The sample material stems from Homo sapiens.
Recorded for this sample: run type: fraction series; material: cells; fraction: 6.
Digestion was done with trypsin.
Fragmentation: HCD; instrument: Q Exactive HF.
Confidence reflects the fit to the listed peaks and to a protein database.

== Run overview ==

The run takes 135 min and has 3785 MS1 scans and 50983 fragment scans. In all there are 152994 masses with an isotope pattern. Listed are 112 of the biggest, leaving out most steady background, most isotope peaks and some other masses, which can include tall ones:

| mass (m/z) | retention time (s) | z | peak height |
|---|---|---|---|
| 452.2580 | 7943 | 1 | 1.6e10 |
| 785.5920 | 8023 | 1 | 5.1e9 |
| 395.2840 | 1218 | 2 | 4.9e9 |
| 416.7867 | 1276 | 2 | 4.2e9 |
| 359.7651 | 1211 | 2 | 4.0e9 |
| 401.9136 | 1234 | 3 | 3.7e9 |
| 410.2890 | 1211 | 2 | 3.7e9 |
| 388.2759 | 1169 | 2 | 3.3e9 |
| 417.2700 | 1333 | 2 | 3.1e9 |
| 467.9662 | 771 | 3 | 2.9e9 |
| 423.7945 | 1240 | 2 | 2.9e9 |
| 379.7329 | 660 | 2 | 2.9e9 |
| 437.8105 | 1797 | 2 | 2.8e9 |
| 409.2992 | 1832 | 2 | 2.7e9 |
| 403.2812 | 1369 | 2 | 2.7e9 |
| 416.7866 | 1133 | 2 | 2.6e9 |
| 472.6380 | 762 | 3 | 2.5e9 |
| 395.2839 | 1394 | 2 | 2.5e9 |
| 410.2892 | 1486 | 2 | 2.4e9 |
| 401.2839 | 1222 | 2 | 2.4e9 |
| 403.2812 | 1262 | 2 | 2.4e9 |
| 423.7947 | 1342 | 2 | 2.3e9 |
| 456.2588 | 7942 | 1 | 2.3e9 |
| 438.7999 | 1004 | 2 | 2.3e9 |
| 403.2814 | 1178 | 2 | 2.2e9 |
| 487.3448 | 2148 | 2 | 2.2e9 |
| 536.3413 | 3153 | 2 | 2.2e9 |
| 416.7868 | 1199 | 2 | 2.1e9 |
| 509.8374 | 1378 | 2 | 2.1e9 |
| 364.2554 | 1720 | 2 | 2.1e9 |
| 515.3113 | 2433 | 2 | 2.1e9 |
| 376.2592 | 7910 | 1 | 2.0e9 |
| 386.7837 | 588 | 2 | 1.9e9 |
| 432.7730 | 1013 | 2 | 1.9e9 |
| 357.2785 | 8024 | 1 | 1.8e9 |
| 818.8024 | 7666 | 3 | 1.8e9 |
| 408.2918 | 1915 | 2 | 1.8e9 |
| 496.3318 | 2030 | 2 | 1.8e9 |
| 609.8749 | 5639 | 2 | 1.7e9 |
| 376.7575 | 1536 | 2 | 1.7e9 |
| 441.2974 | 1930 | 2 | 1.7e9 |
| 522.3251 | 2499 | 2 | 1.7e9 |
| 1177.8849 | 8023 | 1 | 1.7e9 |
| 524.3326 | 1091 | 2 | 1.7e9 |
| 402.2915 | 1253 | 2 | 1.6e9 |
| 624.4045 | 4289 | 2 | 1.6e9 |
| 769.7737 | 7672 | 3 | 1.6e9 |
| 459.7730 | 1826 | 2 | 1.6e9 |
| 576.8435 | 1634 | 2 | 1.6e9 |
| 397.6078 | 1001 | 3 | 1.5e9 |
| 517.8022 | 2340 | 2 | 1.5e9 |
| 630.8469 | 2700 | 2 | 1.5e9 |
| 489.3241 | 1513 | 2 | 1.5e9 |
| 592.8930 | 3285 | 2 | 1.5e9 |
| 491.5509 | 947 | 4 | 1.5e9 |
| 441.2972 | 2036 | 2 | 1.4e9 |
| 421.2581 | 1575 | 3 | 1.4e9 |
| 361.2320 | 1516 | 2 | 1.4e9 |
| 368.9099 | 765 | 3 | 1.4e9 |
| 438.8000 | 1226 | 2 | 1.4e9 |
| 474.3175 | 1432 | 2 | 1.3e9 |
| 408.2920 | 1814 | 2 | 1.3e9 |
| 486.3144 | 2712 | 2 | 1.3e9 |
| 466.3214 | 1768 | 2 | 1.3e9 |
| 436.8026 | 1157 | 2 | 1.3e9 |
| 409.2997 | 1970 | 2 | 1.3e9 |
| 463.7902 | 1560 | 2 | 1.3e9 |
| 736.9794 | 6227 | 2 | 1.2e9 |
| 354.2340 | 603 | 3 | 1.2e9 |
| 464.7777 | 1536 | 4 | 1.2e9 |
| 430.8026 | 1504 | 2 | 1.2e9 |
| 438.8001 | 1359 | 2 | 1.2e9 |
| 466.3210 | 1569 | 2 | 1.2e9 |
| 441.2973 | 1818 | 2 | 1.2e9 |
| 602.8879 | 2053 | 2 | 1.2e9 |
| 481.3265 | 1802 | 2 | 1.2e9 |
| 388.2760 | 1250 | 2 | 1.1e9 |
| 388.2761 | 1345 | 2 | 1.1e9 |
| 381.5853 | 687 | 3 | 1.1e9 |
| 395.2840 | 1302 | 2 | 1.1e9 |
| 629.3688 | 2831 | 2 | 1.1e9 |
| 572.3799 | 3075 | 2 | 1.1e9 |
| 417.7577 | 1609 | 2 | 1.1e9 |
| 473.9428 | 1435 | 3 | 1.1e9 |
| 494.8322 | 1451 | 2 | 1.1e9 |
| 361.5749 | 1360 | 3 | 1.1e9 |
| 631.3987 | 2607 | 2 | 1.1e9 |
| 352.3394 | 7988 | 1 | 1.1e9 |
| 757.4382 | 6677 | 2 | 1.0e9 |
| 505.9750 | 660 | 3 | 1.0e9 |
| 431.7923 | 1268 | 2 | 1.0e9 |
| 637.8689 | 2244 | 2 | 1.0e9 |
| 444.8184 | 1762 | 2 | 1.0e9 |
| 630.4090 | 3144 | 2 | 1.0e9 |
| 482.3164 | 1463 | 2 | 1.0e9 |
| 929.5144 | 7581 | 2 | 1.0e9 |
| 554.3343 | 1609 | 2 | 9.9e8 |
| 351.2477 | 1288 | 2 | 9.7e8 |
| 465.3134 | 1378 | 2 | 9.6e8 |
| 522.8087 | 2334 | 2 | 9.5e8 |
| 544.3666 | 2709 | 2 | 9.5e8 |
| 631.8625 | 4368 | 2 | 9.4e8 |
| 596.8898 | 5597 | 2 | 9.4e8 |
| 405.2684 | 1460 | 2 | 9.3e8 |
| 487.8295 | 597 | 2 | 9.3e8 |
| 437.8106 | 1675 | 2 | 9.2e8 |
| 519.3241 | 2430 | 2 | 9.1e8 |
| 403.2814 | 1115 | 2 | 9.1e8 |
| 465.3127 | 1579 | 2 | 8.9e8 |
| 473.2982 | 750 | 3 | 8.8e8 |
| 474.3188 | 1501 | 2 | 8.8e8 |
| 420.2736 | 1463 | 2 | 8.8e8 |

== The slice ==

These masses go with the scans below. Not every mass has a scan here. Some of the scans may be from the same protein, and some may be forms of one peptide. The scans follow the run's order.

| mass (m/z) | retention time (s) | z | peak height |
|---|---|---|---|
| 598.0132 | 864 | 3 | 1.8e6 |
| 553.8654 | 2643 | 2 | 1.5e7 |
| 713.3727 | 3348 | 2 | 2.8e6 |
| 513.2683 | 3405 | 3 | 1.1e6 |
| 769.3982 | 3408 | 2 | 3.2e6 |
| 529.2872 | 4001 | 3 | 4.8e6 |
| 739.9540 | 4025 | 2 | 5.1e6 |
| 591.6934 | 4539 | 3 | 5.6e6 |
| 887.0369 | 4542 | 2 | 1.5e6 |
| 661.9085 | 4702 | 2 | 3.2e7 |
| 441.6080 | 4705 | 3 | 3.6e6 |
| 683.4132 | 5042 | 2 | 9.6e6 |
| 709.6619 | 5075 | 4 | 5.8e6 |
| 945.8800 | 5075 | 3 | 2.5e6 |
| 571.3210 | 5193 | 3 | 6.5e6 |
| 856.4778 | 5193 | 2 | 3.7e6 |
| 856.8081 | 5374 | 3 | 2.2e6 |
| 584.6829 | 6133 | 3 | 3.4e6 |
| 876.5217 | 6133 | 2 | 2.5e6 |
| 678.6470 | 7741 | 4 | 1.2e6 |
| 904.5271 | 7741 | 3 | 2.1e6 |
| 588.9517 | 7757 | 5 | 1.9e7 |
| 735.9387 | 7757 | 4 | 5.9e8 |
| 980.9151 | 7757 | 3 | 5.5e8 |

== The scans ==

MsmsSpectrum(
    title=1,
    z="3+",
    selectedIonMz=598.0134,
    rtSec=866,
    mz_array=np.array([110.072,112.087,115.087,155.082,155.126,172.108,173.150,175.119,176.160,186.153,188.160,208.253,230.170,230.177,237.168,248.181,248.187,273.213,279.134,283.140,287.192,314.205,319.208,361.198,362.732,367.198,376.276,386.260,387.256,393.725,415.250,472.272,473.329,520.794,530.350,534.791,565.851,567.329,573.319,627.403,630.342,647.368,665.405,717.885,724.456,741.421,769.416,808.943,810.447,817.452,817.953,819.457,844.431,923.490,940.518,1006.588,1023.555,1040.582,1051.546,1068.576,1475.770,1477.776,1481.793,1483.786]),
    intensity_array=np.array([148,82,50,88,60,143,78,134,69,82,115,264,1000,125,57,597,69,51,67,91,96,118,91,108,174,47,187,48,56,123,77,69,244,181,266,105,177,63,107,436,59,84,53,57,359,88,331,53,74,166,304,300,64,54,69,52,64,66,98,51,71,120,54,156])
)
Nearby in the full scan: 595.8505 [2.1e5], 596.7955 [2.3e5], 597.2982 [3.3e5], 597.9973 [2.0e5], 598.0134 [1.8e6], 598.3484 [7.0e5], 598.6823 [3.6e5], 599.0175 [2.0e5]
First choice: [TMT6plex]-GQGTGRPGQPPGPK[TMT6plex] - 99%
Assigned peaks: imm(R-NH3) 112.087, tag ion 230.170, y2++ 237.168, internal-PGQ 283.140, b1 287.192, y4++ 314.205, y5++ 362.732, y1 376.276, a2 387.256, b6++ 393.725, b2 415.250, b3 472.272, y2 473.329, y3 530.350, b9++ 534.791, b4 573.319, y4 627.403, b5 630.342, y5 724.456, b6-NH3 769.416, b8-NH3 923.490, b8 940.518, y8 1006.588, a9 1040.582, b9-NH3 1051.546, b9 1068.576

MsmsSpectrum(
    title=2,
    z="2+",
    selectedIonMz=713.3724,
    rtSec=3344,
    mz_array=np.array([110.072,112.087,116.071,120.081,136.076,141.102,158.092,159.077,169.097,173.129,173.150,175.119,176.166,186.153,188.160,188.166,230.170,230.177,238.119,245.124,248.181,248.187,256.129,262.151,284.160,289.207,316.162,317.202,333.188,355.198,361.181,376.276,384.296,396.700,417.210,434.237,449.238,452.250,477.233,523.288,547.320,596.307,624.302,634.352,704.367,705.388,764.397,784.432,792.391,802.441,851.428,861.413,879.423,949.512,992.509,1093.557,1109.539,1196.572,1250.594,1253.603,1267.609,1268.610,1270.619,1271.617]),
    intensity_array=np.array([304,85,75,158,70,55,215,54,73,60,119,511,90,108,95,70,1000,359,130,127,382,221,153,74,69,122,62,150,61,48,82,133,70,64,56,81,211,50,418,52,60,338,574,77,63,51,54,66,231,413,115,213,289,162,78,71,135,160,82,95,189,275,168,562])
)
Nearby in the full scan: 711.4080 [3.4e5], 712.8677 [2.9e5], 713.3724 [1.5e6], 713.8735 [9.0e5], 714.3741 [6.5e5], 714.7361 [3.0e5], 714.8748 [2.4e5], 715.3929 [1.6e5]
First choice: [TMT6plex]-SC[Carbamidomethyl]FPASLTASR - 99%
Assigned peaks: imm(R-NH3) 112.087, imm(F) 120.081, internal-PA-CO 141.102, y1-NH3 158.092, internal-AS 159.077, internal-PA 169.097, y1 175.119, tag ion 230.170, internal-PAS-H2O 238.119, y2-NH3 245.124, internal-PAS 256.129, y2 262.151, a1 289.207, y3-NH3 316.162, b1 317.202, y3 333.188, y4-NH3 417.210, y4 434.237, a2 449.238, b2 477.233, y5 547.320, a3 596.307, b3 624.302, y6 634.352, precursor-H2O++ 704.367, y7 705.388, a5 764.397, y8-H2O 784.432, b5 792.391, y8 802.441, a6 851.428, b6-H2O 861.413, b6 879.423, y9 949.512, b7 992.509, b8 1093.557, y10 1109.539

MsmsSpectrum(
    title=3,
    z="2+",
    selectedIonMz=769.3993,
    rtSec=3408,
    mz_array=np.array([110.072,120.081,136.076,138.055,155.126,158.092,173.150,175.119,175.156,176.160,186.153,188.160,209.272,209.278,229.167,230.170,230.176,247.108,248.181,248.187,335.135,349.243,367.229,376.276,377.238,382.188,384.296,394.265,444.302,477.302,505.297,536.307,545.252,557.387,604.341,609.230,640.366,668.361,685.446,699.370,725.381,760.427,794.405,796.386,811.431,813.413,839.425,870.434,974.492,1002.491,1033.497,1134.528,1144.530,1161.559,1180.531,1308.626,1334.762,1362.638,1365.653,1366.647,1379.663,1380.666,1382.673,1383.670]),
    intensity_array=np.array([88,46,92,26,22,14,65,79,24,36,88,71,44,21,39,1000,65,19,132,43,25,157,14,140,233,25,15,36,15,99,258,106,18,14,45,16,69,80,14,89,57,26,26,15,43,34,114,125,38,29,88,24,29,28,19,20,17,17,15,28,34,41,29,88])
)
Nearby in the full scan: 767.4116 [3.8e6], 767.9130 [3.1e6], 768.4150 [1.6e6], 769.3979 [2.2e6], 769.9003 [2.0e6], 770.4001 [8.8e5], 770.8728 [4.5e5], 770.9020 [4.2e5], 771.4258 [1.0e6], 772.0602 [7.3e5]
First choice: [TMT6plex]-FQYGNYC[Carbamidomethyl]K[TMT6plex] - 99%
Assigned peaks: imm(F) 120.081, imm(Y) 136.076, tag ion 230.170, internal-YGN 335.135, a1 349.243, y1 376.276, b1 377.238, a2 477.302, b2 505.297, y2 536.307, a3 640.366, b3 668.361, y3 699.370, b4 725.381, y4-NH3 796.386, a5 811.431, y4 813.413, b5 839.425, y5 870.434, a6 974.492, b6 1002.491, y6 1033.497, y7 1161.559

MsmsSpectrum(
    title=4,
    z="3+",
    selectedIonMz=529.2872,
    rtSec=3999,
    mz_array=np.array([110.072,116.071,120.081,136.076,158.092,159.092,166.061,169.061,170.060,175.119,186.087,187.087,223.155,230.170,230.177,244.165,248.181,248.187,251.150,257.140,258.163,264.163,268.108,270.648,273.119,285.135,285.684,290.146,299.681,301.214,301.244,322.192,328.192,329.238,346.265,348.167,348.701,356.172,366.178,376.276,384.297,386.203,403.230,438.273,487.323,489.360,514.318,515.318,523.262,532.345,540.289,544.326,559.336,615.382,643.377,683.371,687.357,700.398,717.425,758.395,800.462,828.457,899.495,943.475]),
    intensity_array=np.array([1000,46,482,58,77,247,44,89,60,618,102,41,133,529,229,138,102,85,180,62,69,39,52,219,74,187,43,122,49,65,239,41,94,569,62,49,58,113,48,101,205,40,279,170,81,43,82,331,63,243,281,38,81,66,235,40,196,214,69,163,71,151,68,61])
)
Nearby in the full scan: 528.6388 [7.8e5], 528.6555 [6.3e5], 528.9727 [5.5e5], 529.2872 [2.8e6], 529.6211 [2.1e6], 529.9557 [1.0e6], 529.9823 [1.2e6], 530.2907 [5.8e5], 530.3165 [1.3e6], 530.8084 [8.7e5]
First choice: [TMT6plex]-VWQGQAFHLDR - 99%
Assigned peaks: imm(H) 110.072, imm(F) 120.081, y1-NH3 158.092, imm(W) 159.092, y1 175.119, internal-QG 186.087, internal-HL-CO 223.155, tag ion 230.170, internal-HL 251.150, internal-FH-CO 257.140, y4++ 270.648, y2-NH3 273.119, internal-FH 285.135, y2 290.146, a1 301.244, b1 329.238, internal-AFH 356.172, internal-HLD 366.178, y3-NH3 386.203, y3 403.230, a2 487.323, b2 515.318, y4-NH3 523.262, y4 540.289, a3 615.382, b3 643.377, b4-NH3 683.371, y5 687.357, b4 700.398, y6 758.395, a5 800.462, b5 828.457, b6 899.495, y8 943.475

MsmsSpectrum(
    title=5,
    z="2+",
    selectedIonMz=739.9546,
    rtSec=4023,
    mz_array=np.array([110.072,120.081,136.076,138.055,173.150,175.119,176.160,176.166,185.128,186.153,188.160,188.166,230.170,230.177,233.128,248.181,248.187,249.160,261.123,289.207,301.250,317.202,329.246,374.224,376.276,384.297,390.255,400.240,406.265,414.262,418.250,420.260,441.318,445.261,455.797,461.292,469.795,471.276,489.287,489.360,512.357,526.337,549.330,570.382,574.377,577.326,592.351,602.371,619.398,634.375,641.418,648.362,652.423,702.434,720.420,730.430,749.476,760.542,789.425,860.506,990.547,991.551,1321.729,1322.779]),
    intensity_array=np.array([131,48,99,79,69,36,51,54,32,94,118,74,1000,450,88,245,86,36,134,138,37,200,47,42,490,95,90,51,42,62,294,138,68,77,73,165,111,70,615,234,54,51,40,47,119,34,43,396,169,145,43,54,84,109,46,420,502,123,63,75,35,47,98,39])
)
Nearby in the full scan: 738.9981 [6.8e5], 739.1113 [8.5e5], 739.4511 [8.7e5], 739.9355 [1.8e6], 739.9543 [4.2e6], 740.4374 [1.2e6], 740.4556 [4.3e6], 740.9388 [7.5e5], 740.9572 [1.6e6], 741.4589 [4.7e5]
First choice: [TMT6plex]-STALQPYIK[TMT6plex] - 99%
Assigned peaks: imm(Y) 136.076, internal-AL 185.128, tag ion 230.170, internal-PY-CO 233.128, internal-PY 261.123, a1 289.207, b1 317.202, y1 376.276, a2 390.255, b2-H2O 400.240, b2 418.250, a3 461.292, b3-H2O 471.276, b3 489.287, y2 489.360, a4 574.377, b4 602.371, y3 652.423, a5 702.434, b5 730.430, y4 749.476, y5-NH3 860.506, b7 990.547

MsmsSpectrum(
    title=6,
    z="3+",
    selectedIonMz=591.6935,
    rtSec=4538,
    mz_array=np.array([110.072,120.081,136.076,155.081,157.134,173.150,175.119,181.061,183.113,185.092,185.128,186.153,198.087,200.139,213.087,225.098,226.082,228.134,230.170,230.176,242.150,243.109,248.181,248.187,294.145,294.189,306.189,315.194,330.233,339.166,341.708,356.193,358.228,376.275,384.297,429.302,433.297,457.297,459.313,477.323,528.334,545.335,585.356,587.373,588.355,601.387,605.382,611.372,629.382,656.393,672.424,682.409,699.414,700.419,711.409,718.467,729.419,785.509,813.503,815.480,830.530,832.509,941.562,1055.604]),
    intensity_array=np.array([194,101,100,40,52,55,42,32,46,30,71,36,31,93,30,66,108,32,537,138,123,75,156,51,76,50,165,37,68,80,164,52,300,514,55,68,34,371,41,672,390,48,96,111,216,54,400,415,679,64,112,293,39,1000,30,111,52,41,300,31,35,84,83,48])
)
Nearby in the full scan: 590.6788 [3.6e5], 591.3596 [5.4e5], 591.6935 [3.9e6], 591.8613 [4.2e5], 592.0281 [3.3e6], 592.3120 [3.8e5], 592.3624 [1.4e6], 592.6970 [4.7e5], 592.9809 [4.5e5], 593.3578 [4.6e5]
First choice: [TMT6plex]-QVATALQNLQTK[TMT6plex] - 99%
Assigned peaks: internal-AL-CO 157.134, internal-AL 185.128, internal-NL-CO 200.139, internal-NL 228.134, tag ion 230.170, internal-LQ 242.150, internal-QN 243.109, y3-H2O++ 294.189, a1 330.233, internal-LQN 356.193, b1 358.228, y1 376.275, a2 429.302, b2 457.297, y2-H2O 459.313, y2 477.323, b3 528.334, y3-H2O 587.373, y3-NH3 588.355, a4 601.387, y3 605.382, b4-H2O 611.372, b4 629.382, a5 672.424, b5-H2O 682.409, y11-H2O++ 699.414, b5 700.419, y4 718.467, a6 785.509, b6 813.503, y5-NH3 815.480, y5 832.509, b7 941.562, b8 1055.604

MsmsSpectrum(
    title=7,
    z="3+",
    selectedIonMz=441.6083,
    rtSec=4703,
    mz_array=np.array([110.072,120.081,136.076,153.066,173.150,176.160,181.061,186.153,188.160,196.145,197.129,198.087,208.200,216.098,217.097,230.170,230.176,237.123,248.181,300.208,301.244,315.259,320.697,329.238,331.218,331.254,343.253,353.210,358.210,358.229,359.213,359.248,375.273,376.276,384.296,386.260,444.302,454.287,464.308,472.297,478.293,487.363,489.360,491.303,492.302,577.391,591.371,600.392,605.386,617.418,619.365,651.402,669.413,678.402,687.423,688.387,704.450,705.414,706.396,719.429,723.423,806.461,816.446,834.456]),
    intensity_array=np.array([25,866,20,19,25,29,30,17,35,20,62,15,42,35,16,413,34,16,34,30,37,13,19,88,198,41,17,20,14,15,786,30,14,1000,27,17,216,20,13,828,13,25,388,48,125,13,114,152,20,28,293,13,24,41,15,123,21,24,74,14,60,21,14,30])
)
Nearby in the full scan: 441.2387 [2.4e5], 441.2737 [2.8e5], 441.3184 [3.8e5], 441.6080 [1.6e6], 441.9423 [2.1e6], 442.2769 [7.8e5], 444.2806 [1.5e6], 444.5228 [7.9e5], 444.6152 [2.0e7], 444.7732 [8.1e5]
First choice: [TMT6plex]-ELFSQIK[TMT6plex] - 99%
Assigned peaks: imm(F) 120.081, internal-SQ-H2O 198.087, internal-SQ 216.098, tag ion 230.170, a1 331.218, b1 359.213, y1-NH3 359.248, y1 376.276, a2 444.302, b2-H2O 454.287, b2 472.297, y2 489.360, a3 591.371, y3-NH3 600.392, y3 617.418, b3 619.365, a4 678.402, y4-NH3 687.423, b4-H2O 688.387, y4 704.450, b4 706.396, a5 806.461, b5-H2O 816.446, b5 834.456

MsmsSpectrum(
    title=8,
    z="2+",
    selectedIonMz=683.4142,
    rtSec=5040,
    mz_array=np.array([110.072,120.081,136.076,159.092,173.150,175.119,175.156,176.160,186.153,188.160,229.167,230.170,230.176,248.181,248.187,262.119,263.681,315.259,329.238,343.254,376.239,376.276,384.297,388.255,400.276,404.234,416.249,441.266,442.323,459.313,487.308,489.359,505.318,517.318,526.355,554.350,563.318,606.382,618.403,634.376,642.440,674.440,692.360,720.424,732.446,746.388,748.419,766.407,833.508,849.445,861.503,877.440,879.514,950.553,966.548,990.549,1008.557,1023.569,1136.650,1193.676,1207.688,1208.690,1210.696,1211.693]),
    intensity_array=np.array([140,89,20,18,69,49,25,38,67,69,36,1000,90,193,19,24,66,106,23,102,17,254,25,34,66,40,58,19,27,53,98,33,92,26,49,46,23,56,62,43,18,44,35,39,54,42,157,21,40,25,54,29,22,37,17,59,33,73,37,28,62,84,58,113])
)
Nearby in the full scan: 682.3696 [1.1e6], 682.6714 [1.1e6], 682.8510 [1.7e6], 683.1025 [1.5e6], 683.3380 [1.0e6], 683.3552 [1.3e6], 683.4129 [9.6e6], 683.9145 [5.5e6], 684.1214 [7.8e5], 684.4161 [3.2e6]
First choice: [TMT6plex]-LGSFNLEK[TMT6plex] - 99%
Assigned peaks: imm(F) 120.081, tag ion 230.170, a1 315.259, b1 343.254, y1 376.276, b2 400.276, a3 459.313, b3 487.308, y2 505.318, a4 606.382, y3 618.403, b4 634.376, a5 720.424, y4 732.446, b5 748.419, a6 833.508, b6 861.503, y5 879.514, y6 966.548, b7 990.549, y7 1023.569

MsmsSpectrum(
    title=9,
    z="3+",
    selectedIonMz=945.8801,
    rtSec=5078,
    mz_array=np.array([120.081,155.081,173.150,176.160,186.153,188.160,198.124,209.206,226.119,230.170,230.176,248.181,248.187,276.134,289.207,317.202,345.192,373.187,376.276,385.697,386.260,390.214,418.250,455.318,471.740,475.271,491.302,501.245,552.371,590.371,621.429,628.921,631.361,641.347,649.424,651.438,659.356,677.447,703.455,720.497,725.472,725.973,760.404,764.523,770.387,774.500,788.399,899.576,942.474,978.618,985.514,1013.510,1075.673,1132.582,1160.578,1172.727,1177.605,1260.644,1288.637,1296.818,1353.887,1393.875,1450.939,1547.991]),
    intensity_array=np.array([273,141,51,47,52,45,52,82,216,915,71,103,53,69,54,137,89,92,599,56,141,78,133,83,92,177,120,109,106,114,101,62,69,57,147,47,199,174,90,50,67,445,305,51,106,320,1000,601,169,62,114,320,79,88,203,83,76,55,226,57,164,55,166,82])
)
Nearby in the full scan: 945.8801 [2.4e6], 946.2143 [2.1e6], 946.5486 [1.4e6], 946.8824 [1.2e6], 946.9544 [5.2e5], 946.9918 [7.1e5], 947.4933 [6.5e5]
First choice: [TMT6plex]-STGPSEPGAFQPPPK[TMT6plex]PVIVDK[TMT6plex] - 99%
Assigned peaks: imm(F) 120.081, internal-GP 155.081, internal-QP-CO 198.124, internal-QP 226.119, tag ion 230.170, internal-FQ 276.134, a1 289.207, b1 317.202, internal-FQP 373.187, y1 376.276, b2 418.250, internal-PK[TMT6plex] 455.318, b3 475.271, y2 491.302, internal-PGAFQ 501.245, internal-PPK[TMT6plex] 552.371, y3 590.371, y7++ 628.921, a5 631.361, b5-H2O 641.347, internal-PPPK[TMT6plex] 649.424, internal-PK[TMT6plex]PV 651.438, b5 659.356, y8++ 677.447, y4 703.455, y9++ 725.973, a6 760.404, internal-PK[TMT6plex]PVI 764.523, b6-H2O 770.387, y10++ 774.500, b6 788.399, y6 899.576, b8 942.474, a9 985.514, b9 1013.510, a10 1132.582, b10 1160.578, a11 1260.644, b11 1288.637, y8 1353.887, y9 1450.939, y10 1547.991

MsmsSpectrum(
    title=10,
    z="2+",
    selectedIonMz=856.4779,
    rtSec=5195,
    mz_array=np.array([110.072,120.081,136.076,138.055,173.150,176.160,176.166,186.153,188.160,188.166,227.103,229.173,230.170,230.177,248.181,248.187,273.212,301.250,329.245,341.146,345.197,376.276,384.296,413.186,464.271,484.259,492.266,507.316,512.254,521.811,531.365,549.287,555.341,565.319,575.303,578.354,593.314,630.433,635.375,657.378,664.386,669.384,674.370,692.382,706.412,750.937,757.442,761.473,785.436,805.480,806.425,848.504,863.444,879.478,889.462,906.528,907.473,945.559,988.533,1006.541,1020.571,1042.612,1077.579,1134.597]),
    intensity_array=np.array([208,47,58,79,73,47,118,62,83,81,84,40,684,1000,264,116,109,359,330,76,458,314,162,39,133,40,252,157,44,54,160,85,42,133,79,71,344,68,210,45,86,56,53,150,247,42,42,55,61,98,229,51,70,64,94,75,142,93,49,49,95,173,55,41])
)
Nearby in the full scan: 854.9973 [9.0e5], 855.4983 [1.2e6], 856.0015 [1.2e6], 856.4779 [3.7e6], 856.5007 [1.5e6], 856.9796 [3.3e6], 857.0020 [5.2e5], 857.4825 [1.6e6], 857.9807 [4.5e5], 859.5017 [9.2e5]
First choice: [TMT6plex]-DFTVNTVAGAMK[TMT6plex] - 99%
Assigned peaks: imm(F) 120.081, tag ion 230.170, b1 345.197, y1 376.276, a2 464.271, b2 492.266, y2 507.316, a3 565.319, b3-H2O 575.303, y3 578.354, b3 593.314, y4 635.375, a4 664.386, b4-H2O 674.370, b4 692.382, y5 706.412, y6 805.480, b5 806.425, a6 879.478, b6-H2O 889.462, y7 906.528, b6 907.473, b7-H2O 988.533, b7 1006.541, y8 1020.571, b8 1077.579, b9 1134.597

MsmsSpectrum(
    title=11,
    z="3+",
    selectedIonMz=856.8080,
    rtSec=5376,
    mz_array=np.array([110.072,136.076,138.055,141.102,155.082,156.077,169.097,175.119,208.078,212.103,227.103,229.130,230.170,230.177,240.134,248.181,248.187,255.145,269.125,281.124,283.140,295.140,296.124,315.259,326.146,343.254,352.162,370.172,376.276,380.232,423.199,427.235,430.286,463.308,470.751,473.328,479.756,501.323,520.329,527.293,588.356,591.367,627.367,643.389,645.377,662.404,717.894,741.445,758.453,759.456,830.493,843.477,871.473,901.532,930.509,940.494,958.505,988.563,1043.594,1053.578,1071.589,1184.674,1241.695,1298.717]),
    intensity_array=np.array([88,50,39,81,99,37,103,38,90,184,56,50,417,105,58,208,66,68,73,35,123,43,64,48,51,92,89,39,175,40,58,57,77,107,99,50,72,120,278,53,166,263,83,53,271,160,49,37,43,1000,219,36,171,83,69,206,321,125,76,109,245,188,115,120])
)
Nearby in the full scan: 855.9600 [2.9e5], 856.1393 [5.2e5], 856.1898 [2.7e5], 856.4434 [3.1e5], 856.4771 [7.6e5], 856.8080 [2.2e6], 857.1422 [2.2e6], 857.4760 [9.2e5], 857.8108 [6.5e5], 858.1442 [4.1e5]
First choice: [TMT6plex]-ISASGPESLLGGPGGASAAPAAGSK[TMT6plex] - 99%
Assigned peaks: internal-AP-CO 141.102, internal-GP 155.082, internal-AP 169.097, internal-GGP 212.103, internal-PE 227.103, tag ion 230.170, internal-AAP 240.134, internal-GGPG 269.125, internal-PGGA 283.140, a1 315.259, b1 343.254, internal-PGGAS 370.172, y1 376.276, y6++ 380.232, b2 430.286, y2 463.308, a3 473.328, b3 501.323, y3 520.329, b4 588.356, y4 591.367, b5-H2O 627.367, b5 645.377, y5 662.404, y6-H2O 741.445, y6 759.456, y7 830.493, a7 843.477, b7 871.473, y8 901.532, a8 930.509, b8-H2O 940.494, b8 958.505, y9 988.563, a9 1043.594, b9-H2O 1053.578, b9 1071.589, b10 1184.674, b11 1241.695, b12 1298.717

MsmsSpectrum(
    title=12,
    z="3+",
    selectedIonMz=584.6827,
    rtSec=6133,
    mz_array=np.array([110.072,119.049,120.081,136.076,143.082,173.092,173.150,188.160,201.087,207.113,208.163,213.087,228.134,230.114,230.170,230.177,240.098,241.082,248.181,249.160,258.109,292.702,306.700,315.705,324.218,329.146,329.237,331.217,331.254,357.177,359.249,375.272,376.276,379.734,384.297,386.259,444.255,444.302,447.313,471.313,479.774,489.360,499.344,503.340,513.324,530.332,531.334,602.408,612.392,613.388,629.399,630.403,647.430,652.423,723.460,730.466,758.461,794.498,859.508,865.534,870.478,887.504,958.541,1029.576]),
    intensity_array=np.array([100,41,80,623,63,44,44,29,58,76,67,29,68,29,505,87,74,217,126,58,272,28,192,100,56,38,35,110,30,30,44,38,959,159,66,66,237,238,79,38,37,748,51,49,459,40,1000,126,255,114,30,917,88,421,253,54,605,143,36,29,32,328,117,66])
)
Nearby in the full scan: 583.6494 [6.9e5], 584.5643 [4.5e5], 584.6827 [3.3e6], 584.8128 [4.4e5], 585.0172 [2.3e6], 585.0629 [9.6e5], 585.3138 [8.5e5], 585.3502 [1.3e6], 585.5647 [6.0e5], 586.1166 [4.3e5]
First choice: [TMT6plex]-TLSVQEAAAYLK[TMT6plex] - 99%
Assigned peaks: imm(Y) 136.076, internal-AA 143.082, internal-EA-CO 173.092, internal-EA 201.087, internal-VQ 228.134, internal-QE-CO 230.114, tag ion 230.170, internal-QE-H2O 240.098, internal-QE 258.109, internal-QEA 329.146, b1 331.217, internal-VQE 357.177, y1-NH3 359.249, y1 376.276, b2 444.302, y2 489.360, a3 503.340, b3-H2O 513.324, b3 531.334, a4 602.408, b4-H2O 612.392, b4 630.403, y3 652.423, y4 723.460, a5 730.466, b5 758.461, y5 794.498, a6 859.508, y6 865.534, b6-NH3 870.478, b6 887.504, b7 958.541, b8 1029.576

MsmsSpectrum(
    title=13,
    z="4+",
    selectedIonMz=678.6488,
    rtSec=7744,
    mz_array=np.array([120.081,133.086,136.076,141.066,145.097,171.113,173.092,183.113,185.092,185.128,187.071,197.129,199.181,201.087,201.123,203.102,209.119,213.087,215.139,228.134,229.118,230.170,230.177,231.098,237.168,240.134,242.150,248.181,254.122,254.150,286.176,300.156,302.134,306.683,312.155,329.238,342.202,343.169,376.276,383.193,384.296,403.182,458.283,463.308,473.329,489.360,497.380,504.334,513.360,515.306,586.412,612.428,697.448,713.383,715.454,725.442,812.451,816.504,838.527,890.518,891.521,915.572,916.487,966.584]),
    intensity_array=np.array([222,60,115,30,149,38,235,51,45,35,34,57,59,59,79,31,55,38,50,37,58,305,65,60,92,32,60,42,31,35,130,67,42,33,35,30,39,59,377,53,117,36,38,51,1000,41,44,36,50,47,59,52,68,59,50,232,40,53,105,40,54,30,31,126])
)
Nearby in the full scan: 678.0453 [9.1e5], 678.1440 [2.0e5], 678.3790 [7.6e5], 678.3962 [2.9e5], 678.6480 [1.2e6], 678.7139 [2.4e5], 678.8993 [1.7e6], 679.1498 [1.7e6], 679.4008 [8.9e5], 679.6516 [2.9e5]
First choice: TALLDAAGVASLLTTAEVVVTEIPK[TMT6plex] - 90%
Assigned peaks: a2 145.097, internal-VA 171.113, b2 173.092, internal-SL-H2O 183.113, internal-TT-H2O 185.092, internal-AL 185.128, internal-DA 187.071, internal-LT-H2O 197.129, internal-AE 201.087, internal-SL 201.123, internal-TT 203.102, internal-TE-H2O 213.087, internal-LT 215.139, internal-AGV 228.134, internal-LD 229.118, tag ion 230.170, internal-TE 231.098, y2++ 237.168, b3 286.176, internal-LDA 300.156, internal-TAE 302.134, internal-LLD 342.202, y1 376.276, internal-TTAE 403.182, y2 473.329, y3 586.412, y4-H2O 697.448, b8 713.383, y4 715.454, b9 812.451, y5 816.504, y6 915.572

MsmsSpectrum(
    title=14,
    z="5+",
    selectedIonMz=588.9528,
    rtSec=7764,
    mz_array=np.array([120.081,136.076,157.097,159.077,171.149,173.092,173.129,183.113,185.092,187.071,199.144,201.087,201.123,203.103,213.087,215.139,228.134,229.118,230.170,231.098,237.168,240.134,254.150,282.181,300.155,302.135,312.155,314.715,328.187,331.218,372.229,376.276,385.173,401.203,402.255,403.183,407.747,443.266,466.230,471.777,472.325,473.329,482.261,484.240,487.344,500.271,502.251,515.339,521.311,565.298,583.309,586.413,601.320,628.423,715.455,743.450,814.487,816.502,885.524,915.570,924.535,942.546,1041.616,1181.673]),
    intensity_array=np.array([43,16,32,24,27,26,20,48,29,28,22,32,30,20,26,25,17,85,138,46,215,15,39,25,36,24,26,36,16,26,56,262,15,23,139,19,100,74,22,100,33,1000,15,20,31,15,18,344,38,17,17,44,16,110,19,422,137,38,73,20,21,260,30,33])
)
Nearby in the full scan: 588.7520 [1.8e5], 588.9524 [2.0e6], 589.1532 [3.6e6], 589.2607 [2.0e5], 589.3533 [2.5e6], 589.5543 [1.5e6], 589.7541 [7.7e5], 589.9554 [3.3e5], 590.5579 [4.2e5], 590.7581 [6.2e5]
Against scan 13, this peptide measures about 229.16 Da heavier. The peaks in common include that scan's y1, y2, y2++, y3, y4, y5 and y6. Shifted by that mass: that scan's b2 to 402.255, b3 to 515.339, b8 to 942.546, b9 to 1041.616.
First choice: [TMT6plex]-TALLDAAGVASLLTTAEVVVTEIPK[TMT6plex] - 99%
Assigned peaks: internal-GV 157.097, internal-AS 159.077, internal-VV-CO 171.149, internal-TA 173.092, internal-SL-CO 173.129, internal-SL-H2O 183.113, internal-TT-H2O 185.092, internal-DA 187.071, internal-VV 199.144, internal-AE 201.087, internal-SL 201.123, internal-TT 203.103, internal-TE-H2O 213.087, internal-LT 215.139, internal-AGV 228.134, internal-LD 229.118, tag ion 230.170, internal-TE 231.098, y2++ 237.168, internal-LDA 300.155, internal-TAE 302.135, internal-EVV 328.187, b1 331.218, y1 376.276, internal-TAEV 401.203, b2 402.255, internal-TTAE 403.183, y2 473.329, a3 487.344, b3 515.339, y3 586.413, b4 628.423, y4 715.455, b5 743.450, b6 814.487, y5 816.502, b7 885.524, y6 915.570, b8-H2O 924.535, b8 942.546, b9 1041.616, b11-H2O 1181.673

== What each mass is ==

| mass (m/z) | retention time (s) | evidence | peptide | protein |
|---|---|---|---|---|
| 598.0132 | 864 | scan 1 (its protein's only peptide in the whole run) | [TMT6plex]-GQGTGRPGQPPGPK[TMT6plex] | SRCAP (rests on one peptide) |
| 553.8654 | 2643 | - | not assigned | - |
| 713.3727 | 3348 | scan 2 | [TMT6plex]-SC[Carbamidomethyl]FPASLTASR | MEPCE |
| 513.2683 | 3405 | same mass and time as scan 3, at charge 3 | [TMT6plex]-FQYGNYC[Carbamidomethyl]K[TMT6plex] | MEPCE |
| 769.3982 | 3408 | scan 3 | [TMT6plex]-FQYGNYC[Carbamidomethyl]K[TMT6plex] | MEPCE |
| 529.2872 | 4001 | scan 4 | [TMT6plex]-VWQGQAFHLDR | LEMD3 |
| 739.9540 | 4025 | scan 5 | [TMT6plex]-STALQPYIK[TMT6plex] | ARHGAP35 |
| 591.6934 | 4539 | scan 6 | [TMT6plex]-QVATALQNLQTK[TMT6plex] | VCL |
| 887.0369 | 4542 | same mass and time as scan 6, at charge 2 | [TMT6plex]-QVATALQNLQTK[TMT6plex] | VCL |
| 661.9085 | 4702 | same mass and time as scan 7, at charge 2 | [TMT6plex]-ELFSQIK[TMT6plex] | TMT1B |
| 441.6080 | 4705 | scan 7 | [TMT6plex]-ELFSQIK[TMT6plex] | TMT1B |
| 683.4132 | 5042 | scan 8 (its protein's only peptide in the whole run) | [TMT6plex]-LGSFNLEK[TMT6plex] | XRCC4 (rests on one peptide) |
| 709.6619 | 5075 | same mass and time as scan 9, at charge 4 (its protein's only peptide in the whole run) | [TMT6plex]-STGPSEPGAFQPPPK[TMT6plex]PVIVDK[TMT6plex] | MRPL19 (rests on one peptide) |
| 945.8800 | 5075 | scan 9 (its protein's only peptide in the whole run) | [TMT6plex]-STGPSEPGAFQPPPK[TMT6plex]PVIVDK[TMT6plex] | MRPL19 (rests on one peptide) |
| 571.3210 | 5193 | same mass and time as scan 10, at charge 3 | [TMT6plex]-DFTVNTVAGAMK[TMT6plex] | ARHGAP35 |
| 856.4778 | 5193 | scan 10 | [TMT6plex]-DFTVNTVAGAMK[TMT6plex] | ARHGAP35 |
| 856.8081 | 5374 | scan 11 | [TMT6plex]-ISASGPESLLGGPGGASAAPAAGSK[TMT6plex] | LEMD3 |
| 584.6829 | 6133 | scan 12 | [TMT6plex]-TLSVQEAAAYLK[TMT6plex] | LEMD3 |
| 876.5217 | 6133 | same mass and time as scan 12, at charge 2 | [TMT6plex]-TLSVQEAAAYLK[TMT6plex] | LEMD3 |
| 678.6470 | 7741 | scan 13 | TALLDAAGVASLLTTAEVVVTEIPK[TMT6plex] | HSPD1 |
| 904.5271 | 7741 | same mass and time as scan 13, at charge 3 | TALLDAAGVASLLTTAEVVVTEIPK[TMT6plex] | HSPD1 |
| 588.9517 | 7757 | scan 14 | [TMT6plex]-TALLDAAGVASLLTTAEVVVTEIPK[TMT6plex] | HSPD1 |
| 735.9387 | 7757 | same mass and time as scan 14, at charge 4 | [TMT6plex]-TALLDAAGVASLLTTAEVVVTEIPK[TMT6plex] | HSPD1 |
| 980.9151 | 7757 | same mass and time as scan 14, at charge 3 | [TMT6plex]-TALLDAAGVASLLTTAEVVVTEIPK[TMT6plex] | HSPD1 |

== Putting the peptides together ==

- Scans 2 and 3: 2 peptides of 7SK snRNA methylphosphate capping enzyme (MEPCE, Q7L2J0). These scans cover residues 413-420 and 521-531 of its 689 residues.
- Scans 4, 11 and 12: 3 peptides of Inner nuclear membrane protein Man1 (LEMD3, Q9Y2U8). These scans cover residues 110-134, 554-565 and 764-774 of its 911 residues.
- Scans 5 and 10: 2 peptides of Rho GTPase-activating protein 35 (ARHGAP35, Q9NRY4). These scans cover residues 110-118 and 1311-1322 of its 1499 residues.